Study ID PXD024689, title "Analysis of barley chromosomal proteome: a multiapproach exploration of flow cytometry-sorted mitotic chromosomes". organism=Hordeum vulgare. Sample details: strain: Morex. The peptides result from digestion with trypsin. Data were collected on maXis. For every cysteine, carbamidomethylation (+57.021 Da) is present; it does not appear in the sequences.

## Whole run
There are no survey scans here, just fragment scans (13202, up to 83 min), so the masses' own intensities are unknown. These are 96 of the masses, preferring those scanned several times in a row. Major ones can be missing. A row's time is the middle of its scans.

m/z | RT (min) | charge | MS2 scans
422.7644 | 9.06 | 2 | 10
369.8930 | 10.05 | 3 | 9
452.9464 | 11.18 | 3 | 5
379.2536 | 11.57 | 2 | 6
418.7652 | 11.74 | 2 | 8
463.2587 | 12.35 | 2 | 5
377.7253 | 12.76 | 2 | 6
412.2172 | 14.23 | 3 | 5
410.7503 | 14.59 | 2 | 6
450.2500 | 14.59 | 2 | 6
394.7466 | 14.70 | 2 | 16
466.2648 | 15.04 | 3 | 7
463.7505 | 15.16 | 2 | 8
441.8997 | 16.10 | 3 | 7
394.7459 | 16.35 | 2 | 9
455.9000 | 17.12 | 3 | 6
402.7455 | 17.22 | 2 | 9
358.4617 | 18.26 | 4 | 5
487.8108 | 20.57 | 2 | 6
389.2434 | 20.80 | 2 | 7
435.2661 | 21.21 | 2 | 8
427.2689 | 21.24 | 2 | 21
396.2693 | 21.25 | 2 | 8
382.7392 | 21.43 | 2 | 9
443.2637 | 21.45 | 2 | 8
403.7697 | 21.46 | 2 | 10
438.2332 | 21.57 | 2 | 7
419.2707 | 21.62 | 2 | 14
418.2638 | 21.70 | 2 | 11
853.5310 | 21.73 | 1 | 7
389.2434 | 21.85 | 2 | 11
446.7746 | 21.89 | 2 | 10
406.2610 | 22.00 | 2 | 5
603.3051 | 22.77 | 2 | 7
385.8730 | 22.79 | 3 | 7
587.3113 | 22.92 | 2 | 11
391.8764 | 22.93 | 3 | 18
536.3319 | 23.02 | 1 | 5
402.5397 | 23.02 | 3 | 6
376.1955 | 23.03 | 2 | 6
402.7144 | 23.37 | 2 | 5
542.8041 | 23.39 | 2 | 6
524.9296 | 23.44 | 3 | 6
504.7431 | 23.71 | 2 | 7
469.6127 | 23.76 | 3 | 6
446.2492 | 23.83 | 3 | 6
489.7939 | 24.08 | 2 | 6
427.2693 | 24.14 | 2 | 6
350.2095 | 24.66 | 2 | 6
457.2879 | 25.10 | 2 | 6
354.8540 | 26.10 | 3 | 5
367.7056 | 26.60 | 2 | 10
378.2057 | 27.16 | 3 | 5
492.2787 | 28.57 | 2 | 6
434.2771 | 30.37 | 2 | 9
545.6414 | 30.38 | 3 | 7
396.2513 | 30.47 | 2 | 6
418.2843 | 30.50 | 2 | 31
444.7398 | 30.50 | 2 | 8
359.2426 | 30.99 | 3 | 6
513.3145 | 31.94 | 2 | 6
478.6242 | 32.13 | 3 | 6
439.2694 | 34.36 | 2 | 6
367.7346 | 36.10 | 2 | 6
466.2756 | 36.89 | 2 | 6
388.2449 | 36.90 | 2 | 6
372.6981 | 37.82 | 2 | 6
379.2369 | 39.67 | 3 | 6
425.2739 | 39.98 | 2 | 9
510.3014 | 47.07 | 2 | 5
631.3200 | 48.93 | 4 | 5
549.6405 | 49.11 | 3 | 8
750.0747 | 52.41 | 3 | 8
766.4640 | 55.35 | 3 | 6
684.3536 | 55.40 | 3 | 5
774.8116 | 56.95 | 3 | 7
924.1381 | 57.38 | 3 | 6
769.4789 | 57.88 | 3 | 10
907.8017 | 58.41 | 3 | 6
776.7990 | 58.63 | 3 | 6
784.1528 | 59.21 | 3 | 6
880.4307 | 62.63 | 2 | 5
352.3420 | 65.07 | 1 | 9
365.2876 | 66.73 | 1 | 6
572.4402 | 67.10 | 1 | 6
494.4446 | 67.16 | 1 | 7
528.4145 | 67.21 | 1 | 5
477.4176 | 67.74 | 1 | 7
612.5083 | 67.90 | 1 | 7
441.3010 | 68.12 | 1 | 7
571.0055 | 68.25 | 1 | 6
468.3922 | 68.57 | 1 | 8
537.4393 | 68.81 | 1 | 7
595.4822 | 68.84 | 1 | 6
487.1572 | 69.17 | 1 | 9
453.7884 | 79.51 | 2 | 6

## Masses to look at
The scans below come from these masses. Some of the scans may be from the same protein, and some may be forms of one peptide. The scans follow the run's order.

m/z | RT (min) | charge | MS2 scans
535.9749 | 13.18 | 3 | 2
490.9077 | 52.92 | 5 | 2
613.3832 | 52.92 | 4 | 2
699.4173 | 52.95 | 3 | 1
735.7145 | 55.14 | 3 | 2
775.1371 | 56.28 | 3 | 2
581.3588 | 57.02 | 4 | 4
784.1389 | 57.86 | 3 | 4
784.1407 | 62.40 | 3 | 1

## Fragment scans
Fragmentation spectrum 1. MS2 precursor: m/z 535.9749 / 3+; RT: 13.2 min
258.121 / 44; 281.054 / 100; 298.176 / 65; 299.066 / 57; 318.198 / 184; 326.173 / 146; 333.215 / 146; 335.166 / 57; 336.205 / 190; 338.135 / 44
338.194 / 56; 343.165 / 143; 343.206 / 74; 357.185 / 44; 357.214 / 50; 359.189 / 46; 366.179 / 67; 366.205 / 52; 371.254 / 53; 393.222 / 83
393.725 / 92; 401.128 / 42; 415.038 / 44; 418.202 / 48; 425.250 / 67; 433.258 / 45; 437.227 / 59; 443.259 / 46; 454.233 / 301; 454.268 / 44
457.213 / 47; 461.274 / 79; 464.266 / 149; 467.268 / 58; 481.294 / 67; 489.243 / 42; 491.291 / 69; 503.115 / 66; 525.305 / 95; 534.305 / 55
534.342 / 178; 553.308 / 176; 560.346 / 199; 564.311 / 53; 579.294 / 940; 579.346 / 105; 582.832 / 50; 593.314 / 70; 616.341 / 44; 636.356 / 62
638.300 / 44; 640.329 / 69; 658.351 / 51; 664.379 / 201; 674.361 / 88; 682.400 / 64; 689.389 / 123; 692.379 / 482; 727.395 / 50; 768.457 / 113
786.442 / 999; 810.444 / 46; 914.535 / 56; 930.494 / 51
Sequences that fit:
1) HVVQDLKPEVQVSK [0.99]
Protein: Predicted protein (LOC123449378, F2D6E2)
Identified fragments:
258.121 / 44 "?"; 281.054 / 100 "?"; 298.176 / 65 "?"; 299.066 / 57 "?"; 318.198 / 184 "b3-H2O"; 326.173 / 146 "internal-PEV"; 333.215 / 146 "y3"; 335.166 / 57 "?"; 336.205 / 190 "b3"; 338.135 / 44 "?"
338.194 / 56 "?"; 343.165 / 143 "internal-VQD"; 343.206 / 74 "?"; 357.185 / 44 "?"; 357.214 / 50 "internal-DLK"; 359.189 / 46 "?"; 366.179 / 67 "?"; 366.205 / 52 "?"; 371.254 / 53 "?"; 393.222 / 83 "?"
393.725 / 92 "y7^2"; 401.128 / 42 "?"; 415.038 / 44 "?"; 418.202 / 48 "?"; 425.250 / 67 "?"; 433.258 / 45 "?"; 437.227 / 59 "?"; 443.259 / 46 "y4-H2O"; 454.233 / 301 "internal-PEVQ"; 454.268 / 44 "internal-DLKP"
457.213 / 47 "?"; 461.274 / 79 "y4"; 464.266 / 149 "b4"; 467.268 / 58 "?"; 481.294 / 67 "?"; 489.243 / 42 "?"; 491.291 / 69 "?"; 503.115 / 66 "?"; 525.305 / 95 "?"; 534.305 / 55 "?"
534.342 / 178 "?"; 553.308 / 176 "?"; 560.346 / 199 "y5"; 564.311 / 53 "?"; 579.294 / 940 "b5"; 579.346 / 105 "?"; 582.832 / 50 "?"; 593.314 / 70 "?"; 616.341 / 44 "?"; 636.356 / 62 "?"
638.300 / 44 "?"; 640.329 / 69 "?"; 658.351 / 51 "?"; 664.379 / 201 "a6"; 674.361 / 88 "b6-H2O"; 682.400 / 64 "?"; 689.389 / 123 "y6"; 692.379 / 482 "b6"; 727.395 / 50 "?"; 768.457 / 113 "?"
786.442 / 999 "y7"; 810.444 / 46 "?"; 914.535 / 56 "y8"; 930.494 / 51 "?"

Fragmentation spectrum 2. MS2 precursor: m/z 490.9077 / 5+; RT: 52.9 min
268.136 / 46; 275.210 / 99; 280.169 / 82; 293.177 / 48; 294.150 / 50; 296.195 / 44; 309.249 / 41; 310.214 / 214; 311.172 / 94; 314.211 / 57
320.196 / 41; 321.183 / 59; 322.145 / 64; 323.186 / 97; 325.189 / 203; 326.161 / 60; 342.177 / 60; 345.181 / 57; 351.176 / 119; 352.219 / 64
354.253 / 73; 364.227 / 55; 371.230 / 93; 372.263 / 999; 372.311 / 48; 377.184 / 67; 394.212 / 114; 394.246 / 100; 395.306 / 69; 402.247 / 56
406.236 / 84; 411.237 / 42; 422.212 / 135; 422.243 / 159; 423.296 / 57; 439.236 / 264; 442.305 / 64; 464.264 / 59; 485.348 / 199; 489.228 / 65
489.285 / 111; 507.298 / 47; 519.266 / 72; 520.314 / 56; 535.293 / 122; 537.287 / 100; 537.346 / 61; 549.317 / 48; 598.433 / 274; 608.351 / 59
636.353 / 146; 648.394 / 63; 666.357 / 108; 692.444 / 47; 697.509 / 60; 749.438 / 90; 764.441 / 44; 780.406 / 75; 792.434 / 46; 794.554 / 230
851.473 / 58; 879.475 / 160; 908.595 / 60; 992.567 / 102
Sequences that fit:
1) LLSGVTIAHGGVIPNINPVLLPKK [0.90]
Protein: Histone H2A (LOC123448093, A0A8I6WGR4)
Identified fragments:
268.136 / 46 "?"; 275.210 / 99 "y2"; 280.169 / 82 "?"; 293.177 / 48 "?"; 294.150 / 50 "?"; 296.195 / 44 "b3-H2O"; 309.249 / 41 "?"; 310.214 / 214 "internal-VIP"; 311.172 / 94 "internal-NPV"; 314.211 / 57 "b3"
320.196 / 41 "?"; 321.183 / 59 "?"; 322.145 / 64 "?"; 323.186 / 97 "?"; 325.189 / 203 "internal-IPN"; 326.161 / 60 "?"; 342.177 / 60 "internal-NIN"; 345.181 / 57 "internal-SGVT"; 351.176 / 119 "?"; 352.219 / 64 "?"
354.253 / 73 "y3-H2O"; 364.227 / 55 "?"; 371.230 / 93 "b4"; 372.263 / 999 "y3"; 372.311 / 48 "?"; 377.184 / 67 "?"; 394.212 / 114 "?"; 394.246 / 100 "?"; 395.306 / 69 "?"; 402.247 / 56 "?"
406.236 / 84 "?"; 411.237 / 42 "?"; 422.212 / 135 "?"; 422.243 / 159 "?"; 423.296 / 57 "internal-PVLL"; 439.236 / 264 "internal-PNIN"; 442.305 / 64 "?"; 464.264 / 59 "?"; 485.348 / 199 "y4"; 489.228 / 65 "?"
489.285 / 111 "?"; 507.298 / 47 "?"; 519.266 / 72 "?"; 520.314 / 56 "?"; 535.293 / 122 "?"; 537.287 / 100 "?"; 537.346 / 61 "?"; 549.317 / 48 "?"; 598.433 / 274 "y5"; 608.351 / 59 "?"
636.353 / 146 "?"; 648.394 / 63 "?"; 666.357 / 108 "?"; 692.444 / 47 "?"; 697.509 / 60 "y6"; 749.438 / 90 "?"; 764.441 / 44 "?"; 780.406 / 75 "?"; 792.434 / 46 "?"; 794.554 / 230 "y7"
851.473 / 58 "?"; 879.475 / 160 "?"; 908.595 / 60 "y8"; 992.567 / 102 "?"

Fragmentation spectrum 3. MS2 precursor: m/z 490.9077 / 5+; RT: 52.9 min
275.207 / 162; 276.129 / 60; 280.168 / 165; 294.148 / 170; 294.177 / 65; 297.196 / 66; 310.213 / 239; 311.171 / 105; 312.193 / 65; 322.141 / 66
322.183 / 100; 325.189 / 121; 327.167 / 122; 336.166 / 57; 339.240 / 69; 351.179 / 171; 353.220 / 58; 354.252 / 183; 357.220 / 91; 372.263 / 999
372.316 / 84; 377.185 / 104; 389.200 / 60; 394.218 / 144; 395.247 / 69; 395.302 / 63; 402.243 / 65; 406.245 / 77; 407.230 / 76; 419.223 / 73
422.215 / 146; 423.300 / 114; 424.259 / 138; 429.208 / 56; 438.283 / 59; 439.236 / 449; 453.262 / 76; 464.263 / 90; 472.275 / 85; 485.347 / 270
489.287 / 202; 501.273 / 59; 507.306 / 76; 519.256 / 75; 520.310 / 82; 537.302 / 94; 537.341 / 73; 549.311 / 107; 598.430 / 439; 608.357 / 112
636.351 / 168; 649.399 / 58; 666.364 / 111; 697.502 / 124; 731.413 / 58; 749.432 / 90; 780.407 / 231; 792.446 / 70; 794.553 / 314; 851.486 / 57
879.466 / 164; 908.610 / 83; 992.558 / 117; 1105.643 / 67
Same precursor as scan 2 and at about the same time. Recurring here: that scan's y2, y3, y4, y5, y6 and y7.
Sequences that fit:
1) LLSGVTIAHGGVIPNINPVLLPKK [0.90]
Protein: Histone H2A (LOC123448093, A0A8I6WGR4)
Identified fragments:
275.207 / 162 "y2"; 276.129 / 60 "?"; 280.168 / 165 "?"; 294.148 / 170 "?"; 294.177 / 65 "?"; 297.196 / 66 "?"; 310.213 / 239 "internal-VIP"; 311.171 / 105 "internal-NPV"; 312.193 / 65 "?"; 322.141 / 66 "?"
322.183 / 100 "?"; 325.189 / 121 "internal-IPN"; 327.167 / 122 "?"; 336.166 / 57 "?"; 339.240 / 69 "internal-LPK"; 351.179 / 171 "internal-HGGV"; 353.220 / 58 "b4-H2O"; 354.252 / 183 "y3-H2O"; 357.220 / 91 "?"; 372.263 / 999 "y3"
372.316 / 84 "?"; 377.185 / 104 "?"; 389.200 / 60 "?"; 394.218 / 144 "?"; 395.247 / 69 "?"; 395.302 / 63 "?"; 402.243 / 65 "?"; 406.245 / 77 "?"; 407.230 / 76 "?"; 419.223 / 73 "?"
422.215 / 146 "?"; 423.300 / 114 "internal-PVLL"; 424.259 / 138 "internal-VIPN"; 429.208 / 56 "?"; 438.283 / 59 "?"; 439.236 / 449 "?"; 453.262 / 76 "?"; 464.263 / 90 "?"; 472.275 / 85 "?"; 485.347 / 270 "y4"
489.287 / 202 "?"; 501.273 / 59 "?"; 507.306 / 76 "?"; 519.256 / 75 "?"; 520.310 / 82 "?"; 537.302 / 94 "?"; 537.341 / 73 "?"; 549.311 / 107 "?"; 598.430 / 439 "y5"; 608.357 / 112 "?"
636.351 / 168 "?"; 649.399 / 58 "?"; 666.364 / 111 "?"; 697.502 / 124 "y6"; 731.413 / 58 "?"; 749.432 / 90 "?"; 780.407 / 231 "?"; 792.446 / 70 "?"; 794.553 / 314 "y7"; 851.486 / 57 "?"
879.466 / 164 "?"; 908.610 / 83 "?"; 992.558 / 117 "?"; 1105.643 / 67 "b12"

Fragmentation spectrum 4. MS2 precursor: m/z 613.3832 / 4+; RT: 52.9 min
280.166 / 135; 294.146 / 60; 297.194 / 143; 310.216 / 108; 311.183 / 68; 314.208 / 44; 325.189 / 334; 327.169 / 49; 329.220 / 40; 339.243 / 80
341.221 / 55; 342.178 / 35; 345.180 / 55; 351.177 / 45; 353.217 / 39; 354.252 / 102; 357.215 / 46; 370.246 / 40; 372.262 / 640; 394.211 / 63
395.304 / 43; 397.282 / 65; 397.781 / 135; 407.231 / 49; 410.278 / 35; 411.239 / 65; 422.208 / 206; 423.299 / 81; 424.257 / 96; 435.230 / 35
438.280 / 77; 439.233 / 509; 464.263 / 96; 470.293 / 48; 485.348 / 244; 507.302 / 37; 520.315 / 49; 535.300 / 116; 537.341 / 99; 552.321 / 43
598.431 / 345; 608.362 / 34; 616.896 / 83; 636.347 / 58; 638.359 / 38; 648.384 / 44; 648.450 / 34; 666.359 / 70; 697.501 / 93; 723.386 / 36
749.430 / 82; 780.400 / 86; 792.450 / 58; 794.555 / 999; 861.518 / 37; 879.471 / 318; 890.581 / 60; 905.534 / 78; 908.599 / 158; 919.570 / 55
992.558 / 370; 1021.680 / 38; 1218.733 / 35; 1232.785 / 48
Same neutral mass as scan 2, at another charge and at about the same time. Shared peaks include that scan's b3, y3, y4, y5, y6, y7 and y8.
Sequences that fit:
1) LLSGVTIAHGGVIPNINPVLLPKK [0.90]
Protein: Histone H2A (LOC123448093, A0A8I6WGR4)
Identified fragments:
280.166 / 135 "?"; 294.146 / 60 "?"; 297.194 / 143 "?"; 310.216 / 108 "internal-VIP"; 311.183 / 68 "?"; 314.208 / 44 "b3"; 325.189 / 334 "internal-IPN"; 327.169 / 49 "?"; 329.220 / 40 "?"; 339.243 / 80 "internal-LPK"
341.221 / 55 "?"; 342.178 / 35 "internal-NIN"; 345.180 / 55 "internal-SGVT"; 351.177 / 45 "internal-HGGV"; 353.217 / 39 "b4-H2O"; 354.252 / 102 "y3-H2O"; 357.215 / 46 "internal-LSGV"; 370.246 / 40 "?"; 372.262 / 640 "y3"; 394.211 / 63 "?"
395.304 / 43 "?"; 397.282 / 65 "?"; 397.781 / 135 "y7^2"; 407.231 / 49 "?"; 410.278 / 35 "?"; 411.239 / 65 "?"; 422.208 / 206 "?"; 423.299 / 81 "internal-PVLL"; 424.257 / 96 "internal-VIPN"; 435.230 / 35 "?"
438.280 / 77 "?"; 439.233 / 509 "internal-PNIN"; 464.263 / 96 "?"; 470.293 / 48 "?"; 485.348 / 244 "y4"; 507.302 / 37 "?"; 520.315 / 49 "?"; 535.300 / 116 "?"; 537.341 / 99 "?"; 552.321 / 43 "?"
598.431 / 345 "y5"; 608.362 / 34 "?"; 616.896 / 83 "y11^2"; 636.347 / 58 "?"; 638.359 / 38 "?"; 648.384 / 44 "?"; 648.450 / 34 "internal-PVLLPK"; 666.359 / 70 "?"; 697.501 / 93 "y6"; 723.386 / 36 "?"
749.430 / 82 "?"; 780.400 / 86 "?"; 792.450 / 58 "?"; 794.555 / 999 "y7"; 861.518 / 37 "?"; 879.471 / 318 "?"; 890.581 / 60 "?"; 905.534 / 78 "?"; 908.599 / 158 "y8"; 919.570 / 55 "?"
992.558 / 370 "?"; 1021.680 / 38 "y9"; 1218.733 / 35 "b13"; 1232.785 / 48 "y11"

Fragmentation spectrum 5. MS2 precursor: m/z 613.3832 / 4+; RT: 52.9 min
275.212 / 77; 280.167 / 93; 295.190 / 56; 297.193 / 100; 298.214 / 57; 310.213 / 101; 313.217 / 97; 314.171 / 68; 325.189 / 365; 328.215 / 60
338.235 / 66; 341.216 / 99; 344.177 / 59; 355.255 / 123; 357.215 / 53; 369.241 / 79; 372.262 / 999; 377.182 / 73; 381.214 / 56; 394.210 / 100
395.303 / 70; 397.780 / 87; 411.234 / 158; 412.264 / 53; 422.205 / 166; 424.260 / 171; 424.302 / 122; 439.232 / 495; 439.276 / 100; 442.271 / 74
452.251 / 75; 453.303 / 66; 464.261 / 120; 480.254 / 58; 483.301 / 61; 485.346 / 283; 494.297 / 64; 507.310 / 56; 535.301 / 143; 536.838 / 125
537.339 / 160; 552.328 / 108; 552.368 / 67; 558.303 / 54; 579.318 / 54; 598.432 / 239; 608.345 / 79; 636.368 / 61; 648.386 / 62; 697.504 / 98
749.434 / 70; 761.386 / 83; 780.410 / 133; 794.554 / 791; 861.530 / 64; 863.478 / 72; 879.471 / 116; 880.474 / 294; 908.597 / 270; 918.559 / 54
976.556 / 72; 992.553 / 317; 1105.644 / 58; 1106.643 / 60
Same precursor as scan 4 and at about the same time. Shared peaks include scan 4's y3, y4, y5, y6, y7, y7^2 and y8.
Sequences that fit:
1) LLSGVTIAHGGVIPNINPVLLPKK [0.90]
Protein: Histone H2A (LOC123448093, A0A8I6WGR4)
Identified fragments:
275.212 / 77 "y2"; 280.167 / 93 "?"; 295.190 / 56 "?"; 297.193 / 100 "?"; 298.214 / 57 "?"; 310.213 / 101 "internal-VIP"; 313.217 / 97 "?"; 314.171 / 68 "?"; 325.189 / 365 "internal-IPN"; 328.215 / 60 "?"
338.235 / 66 "?"; 341.216 / 99 "?"; 344.177 / 59 "?"; 355.255 / 123 "?"; 357.215 / 53 "internal-LSGV"; 369.241 / 79 "?"; 372.262 / 999 "y3"; 377.182 / 73 "?"; 381.214 / 56 "?"; 394.210 / 100 "?"
395.303 / 70 "?"; 397.780 / 87 "y7^2"; 411.234 / 158 "?"; 412.264 / 53 "?"; 422.205 / 166 "?"; 424.260 / 171 "internal-VIPN"; 424.302 / 122 "?"; 439.232 / 495 "internal-PNIN"; 439.276 / 100 "?"; 442.271 / 74 "?"
452.251 / 75 "?"; 453.303 / 66 "?"; 464.261 / 120 "?"; 480.254 / 58 "?"; 483.301 / 61 "?"; 485.346 / 283 "y4"; 494.297 / 64 "?"; 507.310 / 56 "?"; 535.301 / 143 "?"; 536.838 / 125 "?"
537.339 / 160 "?"; 552.328 / 108 "?"; 552.368 / 67 "?"; 558.303 / 54 "?"; 579.318 / 54 "?"; 598.432 / 239 "y5"; 608.345 / 79 "?"; 636.368 / 61 "?"; 648.386 / 62 "?"; 697.504 / 98 "y6"
749.434 / 70 "?"; 761.386 / 83 "?"; 780.410 / 133 "?"; 794.554 / 791 "y7"; 861.530 / 64 "?"; 863.478 / 72 "?"; 879.471 / 116 "?"; 880.474 / 294 "?"; 908.597 / 270 "y8"; 918.559 / 54 "?"
976.556 / 72 "?"; 992.553 / 317 "?"; 1105.644 / 58 "b12"; 1106.643 / 60 "b12 iso1"

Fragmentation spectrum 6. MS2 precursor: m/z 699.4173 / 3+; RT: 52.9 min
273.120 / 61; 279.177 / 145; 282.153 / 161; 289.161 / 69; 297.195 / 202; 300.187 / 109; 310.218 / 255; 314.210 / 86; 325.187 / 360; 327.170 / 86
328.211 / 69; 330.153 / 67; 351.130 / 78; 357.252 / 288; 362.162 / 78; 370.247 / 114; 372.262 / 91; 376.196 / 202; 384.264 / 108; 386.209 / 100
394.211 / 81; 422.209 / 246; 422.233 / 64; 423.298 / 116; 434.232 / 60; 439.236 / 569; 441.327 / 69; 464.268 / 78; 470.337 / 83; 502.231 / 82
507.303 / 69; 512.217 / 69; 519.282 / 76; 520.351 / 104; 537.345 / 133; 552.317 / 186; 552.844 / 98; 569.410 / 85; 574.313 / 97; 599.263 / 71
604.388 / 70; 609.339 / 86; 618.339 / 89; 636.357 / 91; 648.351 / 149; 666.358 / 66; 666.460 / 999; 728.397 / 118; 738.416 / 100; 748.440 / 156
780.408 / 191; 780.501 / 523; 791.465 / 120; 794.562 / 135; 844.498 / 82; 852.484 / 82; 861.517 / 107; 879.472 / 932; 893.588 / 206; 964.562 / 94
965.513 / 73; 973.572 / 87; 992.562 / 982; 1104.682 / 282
Sequences that fit:
1) SGVTIAHGGVIPNINPVLLPK [0.99]
Protein: Histone H2A (LOC123448093, A0A8I6WGR4)
Identified fragments:
273.120 / 61 "?"; 279.177 / 145 "?"; 282.153 / 161 "?"; 289.161 / 69 "?"; 297.195 / 202 "?"; 300.187 / 109 "?"; 310.218 / 255 "?"; 314.210 / 86 "internal-VTI"; 325.187 / 360 "internal-IPN"; 327.170 / 86 "b4-H2O"
328.211 / 69 "?"; 330.153 / 67 "?"; 351.130 / 78 "?"; 357.252 / 288 "y3"; 362.162 / 78 "?"; 370.247 / 114 "?"; 372.262 / 91 "?"; 376.196 / 202 "?"; 384.264 / 108 "?"; 386.209 / 100 "?"
394.211 / 81 "?"; 422.209 / 246 "?"; 422.233 / 64 "?"; 423.298 / 116 "internal-PVLL"; 434.232 / 60 "?"; 439.236 / 569 "?"; 441.327 / 69 "?"; 464.268 / 78 "?"; 470.337 / 83 "y4"; 502.231 / 82 "?"
507.303 / 69 "?"; 512.217 / 69 "?"; 519.282 / 76 "?"; 520.351 / 104 "internal-PVLLP"; 537.345 / 133 "?"; 552.317 / 186 "?"; 552.844 / 98 "y10^2"; 569.410 / 85 "y5"; 574.313 / 97 "?"; 599.263 / 71 "?"
604.388 / 70 "?"; 609.339 / 86 "?"; 618.339 / 89 "?"; 636.357 / 91 "?"; 648.351 / 149 "b7-H2O"; 666.358 / 66 "b7"; 666.460 / 999 "y6"; 728.397 / 118 "?"; 738.416 / 100 "?"; 748.440 / 156 "?"
780.408 / 191 "b9"; 780.501 / 523 "y7"; 791.465 / 120 "?"; 794.562 / 135 "?"; 844.498 / 82 "?"; 852.484 / 82 "?"; 861.517 / 107 "?"; 879.472 / 932 "b10"; 893.588 / 206 "y8"; 964.562 / 94 "a11"
965.513 / 73 "?"; 973.572 / 87 "?"; 992.562 / 982 "b11"; 1104.682 / 282 "y10"

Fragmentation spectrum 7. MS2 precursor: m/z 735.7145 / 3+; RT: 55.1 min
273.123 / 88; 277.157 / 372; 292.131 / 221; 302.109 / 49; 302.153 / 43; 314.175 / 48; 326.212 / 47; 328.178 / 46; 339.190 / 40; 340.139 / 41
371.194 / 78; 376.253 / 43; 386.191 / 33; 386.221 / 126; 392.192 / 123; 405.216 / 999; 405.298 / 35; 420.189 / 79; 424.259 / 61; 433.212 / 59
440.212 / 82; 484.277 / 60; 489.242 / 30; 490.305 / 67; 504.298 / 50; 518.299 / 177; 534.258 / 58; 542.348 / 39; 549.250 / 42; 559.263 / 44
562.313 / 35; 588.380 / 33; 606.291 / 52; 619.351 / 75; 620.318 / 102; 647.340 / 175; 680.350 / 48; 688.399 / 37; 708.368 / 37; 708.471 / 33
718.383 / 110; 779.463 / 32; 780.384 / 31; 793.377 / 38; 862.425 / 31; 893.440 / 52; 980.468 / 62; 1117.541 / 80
Sequences that fit:
1) LYQLEAGSIIHSLCFSPNR [0.99]
Protein: Predicted protein (LOC123449378, F2D6E2)
Identified fragments:
273.123 / 88 "?"; 277.157 / 372 "b2"; 292.131 / 221 "internal-YQ"; 302.109 / 49 "?"; 302.153 / 43 "y5-NH3^2"; 314.175 / 48 "internal-LEA"; 326.212 / 47 "?"; 328.178 / 46 "?"; 339.190 / 40 "?"; 340.139 / 41 "?"
371.194 / 78 "internal-QLE"; 376.253 / 43 "?"; 386.191 / 33 "?"; 386.221 / 126 "y3"; 392.192 / 123 "?"; 405.216 / 999 "b3"; 405.298 / 35 "?"; 420.189 / 79 "?"; 424.259 / 61 "?"; 433.212 / 59 "?"
440.212 / 82 "?"; 484.277 / 60 "?"; 489.242 / 30 "?"; 490.305 / 67 "a4"; 504.298 / 50 "?"; 518.299 / 177 "b4"; 534.258 / 58 "internal-YQLE"; 542.348 / 39 "?"; 549.250 / 42 "?"; 559.263 / 44 "y9^2"
562.313 / 35 "?"; 588.380 / 33 "?"; 606.291 / 52 "?"; 619.351 / 75 "a5"; 620.318 / 102 "y5"; 647.340 / 175 "b5"; 680.350 / 48 "?"; 688.399 / 37 "?"; 708.368 / 37 "?"; 708.471 / 33 "?"
718.383 / 110 "b6"; 779.463 / 32 "?"; 780.384 / 31 "?"; 793.377 / 38 "?"; 862.425 / 31 "b8"; 893.440 / 52 "y7"; 980.468 / 62 "y8"; 1117.541 / 80 "y9"

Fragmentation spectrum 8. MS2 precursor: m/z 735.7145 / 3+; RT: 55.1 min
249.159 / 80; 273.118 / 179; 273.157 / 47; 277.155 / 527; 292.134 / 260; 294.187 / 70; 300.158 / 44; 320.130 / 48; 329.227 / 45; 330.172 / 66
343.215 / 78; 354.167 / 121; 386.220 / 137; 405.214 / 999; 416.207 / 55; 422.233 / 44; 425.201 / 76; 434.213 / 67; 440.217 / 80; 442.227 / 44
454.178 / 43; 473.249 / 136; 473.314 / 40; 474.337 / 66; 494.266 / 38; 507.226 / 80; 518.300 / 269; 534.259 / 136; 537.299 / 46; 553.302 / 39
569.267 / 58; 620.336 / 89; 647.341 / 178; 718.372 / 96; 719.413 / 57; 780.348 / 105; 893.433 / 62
Same precursor as scan 7 and at about the same time. Recurring here: scan 7's b2, b3, b4, b5, b6, y3 and y7.
Sequences that fit:
1) LYQLEAGSIIHSLCFSPNR [0.99]
Protein: Predicted protein (LOC123449378, F2D6E2)
Identified fragments:
249.159 / 80 "a2"; 273.118 / 179 "?"; 273.157 / 47 "?"; 277.155 / 527 "b2"; 292.134 / 260 "?"; 294.187 / 70 "?"; 300.158 / 44 "?"; 320.130 / 48 "?"; 329.227 / 45 "?"; 330.172 / 66 "?"
343.215 / 78 "?"; 354.167 / 121 "?"; 386.220 / 137 "y3"; 405.214 / 999 "b3"; 416.207 / 55 "?"; 422.233 / 44 "?"; 425.201 / 76 "?"; 434.213 / 67 "?"; 440.217 / 80 "?"; 442.227 / 44 "?"
454.178 / 43 "?"; 473.249 / 136 "y4"; 473.314 / 40 "?"; 474.337 / 66 "?"; 494.266 / 38 "?"; 507.226 / 80 "?"; 518.300 / 269 "b4"; 534.259 / 136 "internal-YQLE"; 537.299 / 46 "?"; 553.302 / 39 "?"
569.267 / 58 "?"; 620.336 / 89 "?"; 647.341 / 178 "b5"; 718.372 / 96 "b6"; 719.413 / 57 "?"; 780.348 / 105 "y6"; 893.433 / 62 "y7"

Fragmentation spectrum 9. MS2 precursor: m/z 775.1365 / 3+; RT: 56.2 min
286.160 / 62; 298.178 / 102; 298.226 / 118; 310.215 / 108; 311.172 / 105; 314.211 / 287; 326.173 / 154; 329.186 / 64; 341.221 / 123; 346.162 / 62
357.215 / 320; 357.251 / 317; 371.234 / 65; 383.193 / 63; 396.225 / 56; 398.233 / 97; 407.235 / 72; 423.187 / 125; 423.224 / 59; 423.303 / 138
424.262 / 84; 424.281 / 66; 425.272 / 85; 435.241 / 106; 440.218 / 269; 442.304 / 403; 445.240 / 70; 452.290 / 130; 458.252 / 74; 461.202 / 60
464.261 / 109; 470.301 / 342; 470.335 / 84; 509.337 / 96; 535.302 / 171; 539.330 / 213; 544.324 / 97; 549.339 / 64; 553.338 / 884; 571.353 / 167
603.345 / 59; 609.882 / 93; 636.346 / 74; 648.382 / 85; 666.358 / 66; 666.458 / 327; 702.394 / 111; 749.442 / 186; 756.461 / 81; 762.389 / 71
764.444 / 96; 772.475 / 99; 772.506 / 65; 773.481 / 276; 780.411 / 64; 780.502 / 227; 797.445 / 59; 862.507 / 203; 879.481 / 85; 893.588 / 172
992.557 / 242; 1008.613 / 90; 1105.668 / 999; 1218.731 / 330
Against scan 4, the neutral mass is about 127.12 Da lighter. Shared peaks include that scan's b3 and b13. Shifted by that mass, divided by the ion's charge: scan 4's y11 to 1105.67 (y10 here), y11^2 to 553.34 (y10^2 here).
Sequences that fit:
1) LLSGVTIAHGGVIPN[+0.9840]INPVLLPK [0.99]
Protein: Histone H2A (LOC123448093, A0A8I6WGR4)
Identified fragments:
286.160 / 62 "?"; 298.178 / 102 "?"; 298.226 / 118 "?"; 310.215 / 108 "internal-VIP"; 311.172 / 105 "internal-NPV"; 314.211 / 287 "b3"; 326.173 / 154 "internal-IPN[+0.9840]"; 329.186 / 64 "?"; 341.221 / 123 "?"; 346.162 / 62 "?"
357.215 / 320 "internal-LSGV"; 357.251 / 317 "y3"; 371.234 / 65 "b4"; 383.193 / 63 "?"; 396.225 / 56 "?"; 398.233 / 97 "?"; 407.235 / 72 "?"; 423.187 / 125 "?"; 423.224 / 59 "?"; 423.303 / 138 "internal-PVLL"
424.262 / 84 "?"; 424.281 / 66 "?"; 425.272 / 85 "?"; 435.241 / 106 "?"; 440.218 / 269 "internal-PN[+0.9840]IN"; 442.304 / 403 "a5"; 445.240 / 70 "?"; 452.290 / 130 "b5-H2O"; 458.252 / 74 "?"; 461.202 / 60 "?"
464.261 / 109 "?"; 470.301 / 342 "b5"; 470.335 / 84 "y4"; 509.337 / 96 "?"; 535.302 / 171 "?"; 539.330 / 213 "?"; 544.324 / 97 "b12-H2O^2"; 549.339 / 64 "?"; 553.338 / 884 "y10^2"; 571.353 / 167 "b6"
603.345 / 59 "?"; 609.882 / 93 "y11^2"; 636.346 / 74 "?"; 648.382 / 85 "?"; 666.358 / 66 "?"; 666.458 / 327 "y6"; 702.394 / 111 "?"; 749.442 / 186 "?"; 756.461 / 81 "?"; 762.389 / 71 "?"
764.444 / 96 "?"; 772.475 / 99 "?"; 772.506 / 65 "?"; 773.481 / 276 "?"; 780.411 / 64 "?"; 780.502 / 227 "y7"; 797.445 / 59 "?"; 862.507 / 203 "?"; 879.481 / 85 "?"; 893.588 / 172 "y8"
992.557 / 242 "?"; 1008.613 / 90 "y9"; 1105.668 / 999 "y10"; 1218.731 / 330 "b13"

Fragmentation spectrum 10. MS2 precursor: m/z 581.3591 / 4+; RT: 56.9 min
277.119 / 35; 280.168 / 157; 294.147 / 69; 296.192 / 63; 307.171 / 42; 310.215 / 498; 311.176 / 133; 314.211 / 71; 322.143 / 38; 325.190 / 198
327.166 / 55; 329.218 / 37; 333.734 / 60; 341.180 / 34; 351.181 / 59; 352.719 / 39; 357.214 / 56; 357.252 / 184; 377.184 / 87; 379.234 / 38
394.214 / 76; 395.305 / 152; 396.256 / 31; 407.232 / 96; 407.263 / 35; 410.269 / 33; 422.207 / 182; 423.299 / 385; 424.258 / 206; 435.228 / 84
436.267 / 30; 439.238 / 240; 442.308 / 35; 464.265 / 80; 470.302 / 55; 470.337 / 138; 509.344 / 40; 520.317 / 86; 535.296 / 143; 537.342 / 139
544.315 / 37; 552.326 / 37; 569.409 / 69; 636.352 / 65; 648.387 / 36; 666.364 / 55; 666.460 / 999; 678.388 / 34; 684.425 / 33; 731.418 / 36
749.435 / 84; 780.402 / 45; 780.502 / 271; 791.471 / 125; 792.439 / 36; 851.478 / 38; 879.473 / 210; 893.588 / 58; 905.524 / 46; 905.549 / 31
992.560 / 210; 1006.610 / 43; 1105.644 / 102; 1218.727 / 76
Relative to scan 9, the neutral mass is about 0.98 Da lighter. The peaks in common include that scan's b3, b5, b13, y3, y4, y6, y7 and y8.
Sequences that fit:
1) LLSGVTIAHGGVIPNINPVLLPK [0.99]
Protein: Histone H2A (LOC123448093, A0A8I6WGR4)
Identified fragments:
277.119 / 35 "?"; 280.168 / 157 "?"; 294.147 / 69 "?"; 296.192 / 63 "?"; 307.171 / 42 "?"; 310.215 / 498 "internal-VIP"; 311.176 / 133 "internal-NPV"; 314.211 / 71 "b3"; 322.143 / 38 "?"; 325.190 / 198 "internal-IPN"
327.166 / 55 "?"; 329.218 / 37 "?"; 333.734 / 60 "y6^2"; 341.180 / 34 "?"; 351.181 / 59 "internal-HGGV"; 352.719 / 39 "?"; 357.214 / 56 "internal-LSGV"; 357.252 / 184 "y3"; 377.184 / 87 "?"; 379.234 / 38 "?"
394.214 / 76 "?"; 395.305 / 152 "?"; 396.256 / 31 "?"; 407.232 / 96 "?"; 407.263 / 35 "?"; 410.269 / 33 "?"; 422.207 / 182 "?"; 423.299 / 385 "internal-PVLL"; 424.258 / 206 "internal-VIPN"; 435.228 / 84 "?"
436.267 / 30 "?"; 439.238 / 240 "?"; 442.308 / 35 "a5"; 464.265 / 80 "?"; 470.302 / 55 "b5"; 470.337 / 138 "y4"; 509.344 / 40 "?"; 520.317 / 86 "?"; 535.296 / 143 "?"; 537.342 / 139 "?"
544.315 / 37 "b12-H2O^2"; 552.326 / 37 "?"; 569.409 / 69 "y5"; 636.352 / 65 "?"; 648.387 / 36 "?"; 666.364 / 55 "?"; 666.460 / 999 "y6"; 678.388 / 34 "?"; 684.425 / 33 "?"; 731.418 / 36 "?"
749.435 / 84 "?"; 780.402 / 45 "?"; 780.502 / 271 "y7"; 791.471 / 125 "?"; 792.439 / 36 "?"; 851.478 / 38 "?"; 879.473 / 210 "?"; 893.588 / 58 "y8"; 905.524 / 46 "?"; 905.549 / 31 "?"
992.560 / 210 "?"; 1006.610 / 43 "?"; 1105.644 / 102 "b12"; 1218.727 / 76 "b13"

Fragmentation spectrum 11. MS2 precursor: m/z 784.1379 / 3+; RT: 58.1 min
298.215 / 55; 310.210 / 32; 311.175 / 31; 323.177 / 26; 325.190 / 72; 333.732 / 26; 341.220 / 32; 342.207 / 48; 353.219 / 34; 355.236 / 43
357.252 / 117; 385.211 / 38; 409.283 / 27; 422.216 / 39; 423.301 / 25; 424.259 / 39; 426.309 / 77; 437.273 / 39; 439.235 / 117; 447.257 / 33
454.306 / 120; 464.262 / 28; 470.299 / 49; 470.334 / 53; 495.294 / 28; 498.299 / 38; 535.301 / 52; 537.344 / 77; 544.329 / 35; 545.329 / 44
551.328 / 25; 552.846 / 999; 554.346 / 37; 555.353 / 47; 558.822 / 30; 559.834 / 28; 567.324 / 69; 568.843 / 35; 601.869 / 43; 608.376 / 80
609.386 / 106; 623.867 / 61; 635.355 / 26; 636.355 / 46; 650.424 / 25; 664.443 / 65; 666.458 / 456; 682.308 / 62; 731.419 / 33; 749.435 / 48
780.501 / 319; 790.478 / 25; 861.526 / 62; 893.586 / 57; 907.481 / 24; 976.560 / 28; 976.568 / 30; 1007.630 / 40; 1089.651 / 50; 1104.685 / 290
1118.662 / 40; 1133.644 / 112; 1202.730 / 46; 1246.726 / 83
Sequences that fit:
1) [+27.9949]-LLSGVTIAHGGVIPNINPVLLPK [0.35]
Protein: Histone H2A (LOC123448093, A0A8I6WGR4), if the peptide is right
Identified fragments:
298.215 / 55 "?"; 310.210 / 32 "?"; 311.175 / 31 "internal-NPV"; 323.177 / 26 "?"; 325.190 / 72 "internal-IPN"; 333.732 / 26 "y6^2"; 341.220 / 32 "?"; 342.207 / 48 "b3"; 353.219 / 34 "?"; 355.236 / 43 "?"
357.252 / 117 "y3"; 385.211 / 38 "?"; 409.283 / 27 "?"; 422.216 / 39 "?"; 423.301 / 25 "internal-PVLL"; 424.259 / 39 "internal-VIPN"; 426.309 / 77 "?"; 437.273 / 39 "?"; 439.235 / 117 "internal-PNIN"; 447.257 / 33 "?"
454.306 / 120 "?"; 464.262 / 28 "?"; 470.299 / 49 "a5"; 470.334 / 53 "y4"; 495.294 / 28 "?"; 498.299 / 38 "b5"; 535.301 / 52 "?"; 537.344 / 77 "?"; 544.329 / 35 "y10-NH3^2"; 545.329 / 44 "?"
551.328 / 25 "?"; 552.846 / 999 "y10^2"; 554.346 / 37 "?"; 555.353 / 47 "?"; 558.822 / 30 "?"; 559.834 / 28 "?"; 567.324 / 69 "b12^2"; 568.843 / 35 "?"; 601.869 / 43 "?"; 608.376 / 80 "?"
609.386 / 106 "y11^2"; 623.867 / 61 "b13^2"; 635.355 / 26 "internal-PNINPV"; 636.355 / 46 "?"; 650.424 / 25 "?"; 664.443 / 65 "?"; 666.458 / 456 "y6"; 682.308 / 62 "?"; 731.419 / 33 "?"; 749.435 / 48 "?"
780.501 / 319 "y7"; 790.478 / 25 "?"; 861.526 / 62 "?"; 893.586 / 57 "y8"; 907.481 / 24 "?"; 976.560 / 28 "?"; 976.568 / 30 "?"; 1007.630 / 40 "y9"; 1089.651 / 50 "?"; 1104.685 / 290 "y10"
1118.662 / 40 "?"; 1133.644 / 112 "b12"; 1202.730 / 46 "?"; 1246.726 / 83 "b13"

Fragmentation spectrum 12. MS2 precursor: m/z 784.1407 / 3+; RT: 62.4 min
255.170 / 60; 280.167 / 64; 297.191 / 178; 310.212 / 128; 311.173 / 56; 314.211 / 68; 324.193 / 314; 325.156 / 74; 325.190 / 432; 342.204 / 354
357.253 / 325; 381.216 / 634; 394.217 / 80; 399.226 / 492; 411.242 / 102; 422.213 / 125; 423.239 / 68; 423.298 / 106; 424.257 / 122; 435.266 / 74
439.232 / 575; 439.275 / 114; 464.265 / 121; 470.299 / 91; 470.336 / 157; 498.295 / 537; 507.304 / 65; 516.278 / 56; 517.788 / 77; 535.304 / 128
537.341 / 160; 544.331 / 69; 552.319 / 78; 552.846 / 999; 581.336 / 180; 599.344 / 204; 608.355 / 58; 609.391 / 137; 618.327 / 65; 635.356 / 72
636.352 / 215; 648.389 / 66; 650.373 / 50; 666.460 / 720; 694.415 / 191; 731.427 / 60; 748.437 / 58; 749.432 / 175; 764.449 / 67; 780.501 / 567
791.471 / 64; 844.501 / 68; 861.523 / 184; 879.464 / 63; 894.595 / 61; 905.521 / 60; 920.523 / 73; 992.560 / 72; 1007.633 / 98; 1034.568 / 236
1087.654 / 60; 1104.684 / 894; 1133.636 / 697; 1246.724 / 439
Compared with scan 10, this peptide measures about 27.99 Da heavier. Shared peaks include scan 10's y3, y4, y6 and y7. Moved by the same mass: that scan's b3 to 342.20, b5 to 498.30, b12 to 1133.64, b13 to 1246.72.
Sequences that fit:
1) [+27.9949]-LLSGVTIAHGGVIPNINPVLLPK [0.90]
Protein: Histone H2A (LOC123448093, A0A8I6WGR4)
Identified fragments:
255.170 / 60 "b2"; 280.167 / 64 "?"; 297.191 / 178 "?"; 310.212 / 128 "internal-VIP"; 311.173 / 56 "internal-NPV"; 314.211 / 68 "a3"; 324.193 / 314 "b3-H2O"; 325.156 / 74 "?"; 325.190 / 432 "internal-IPN"; 342.204 / 354 "b3"
357.253 / 325 "y3"; 381.216 / 634 "b4-H2O"; 394.217 / 80 "?"; 399.226 / 492 "b4"; 411.242 / 102 "?"; 422.213 / 125 "?"; 423.239 / 68 "internal-TIAH"; 423.298 / 106 "internal-PVLL"; 424.257 / 122 "internal-VIPN"; 435.266 / 74 "?"
439.232 / 575 "internal-PNIN"; 439.275 / 114 "?"; 464.265 / 121 "?"; 470.299 / 91 "a5"; 470.336 / 157 "y4"; 498.295 / 537 "b5"; 507.304 / 65 "?"; 516.278 / 56 "?"; 517.788 / 77 "b11^2"; 535.304 / 128 "?"
537.341 / 160 "?"; 544.331 / 69 "y10-NH3^2"; 552.319 / 78 "?"; 552.846 / 999 "y10^2"; 581.336 / 180 "b6-H2O"; 599.344 / 204 "b6"; 608.355 / 58 "?"; 609.391 / 137 "y11^2"; 618.327 / 65 "?"; 635.356 / 72 "internal-PNINPV"
636.352 / 215 "?"; 648.389 / 66 "?"; 650.373 / 50 "?"; 666.460 / 720 "y6"; 694.415 / 191 "b7-H2O"; 731.427 / 60 "?"; 748.437 / 58 "?"; 749.432 / 175 "?"; 764.449 / 67 "?"; 780.501 / 567 "y7"
791.471 / 64 "?"; 844.501 / 68 "?"; 861.523 / 184 "?"; 879.464 / 63 "?"; 894.595 / 61 "?"; 905.521 / 60 "?"; 920.523 / 73 "b9"; 992.560 / 72 "?"; 1007.633 / 98 "y9"; 1034.568 / 236 "b11"
1087.654 / 60 "y10-NH3"; 1104.684 / 894 "y10"; 1133.636 / 697 "b12"; 1246.724 / 439 "b13"

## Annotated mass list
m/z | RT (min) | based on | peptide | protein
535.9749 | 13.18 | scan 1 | HVVQDLKPEVQVSK | Predicted protein (F2D6E2)
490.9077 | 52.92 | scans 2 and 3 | LLSGVTIAHGGVIPNINPVLLPKK | Histone H2A (A0A8I6WGR4)
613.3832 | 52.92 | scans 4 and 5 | LLSGVTIAHGGVIPNINPVLLPKK | Histone H2A (A0A8I6WGR4)
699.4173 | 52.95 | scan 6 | SGVTIAHGGVIPNINPVLLPK | Histone H2A (A0A8I6WGR4)
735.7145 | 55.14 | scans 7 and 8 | LYQLEAGSIIHSLCFSPNR | Predicted protein (F2D6E2)
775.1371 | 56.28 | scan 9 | LLSGVTIAHGGVIPN[+0.9840]INPVLLPK | Histone H2A (A0A8I6WGR4)
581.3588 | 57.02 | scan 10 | LLSGVTIAHGGVIPNINPVLLPK | Histone H2A (A0A8I6WGR4)
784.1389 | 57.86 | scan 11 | [+27.9949]-LLSGVTIAHGGVIPNINPVLLPK (only a guess) | Histone H2A (A0A8I6WGR4), if the peptide is right
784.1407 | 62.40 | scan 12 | [+27.9949]-LLSGVTIAHGGVIPNINPVLLPK | Histone H2A (A0A8I6WGR4)

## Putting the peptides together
- Scans 1, 7 and 8: 2 peptides of Predicted protein (LOC123449378, F2D6E2). These scans cover residues 244-262 and 282-295 of its 335 residues.
- Scans 2, 3, 4, 5, 6, 9, 10 and 12: 3 peptides of Histone H2A (LOC123448093, A0A8I6WGR4). These scans cover residues 103-126 of its 161 residues. Scan 11 may belong here too.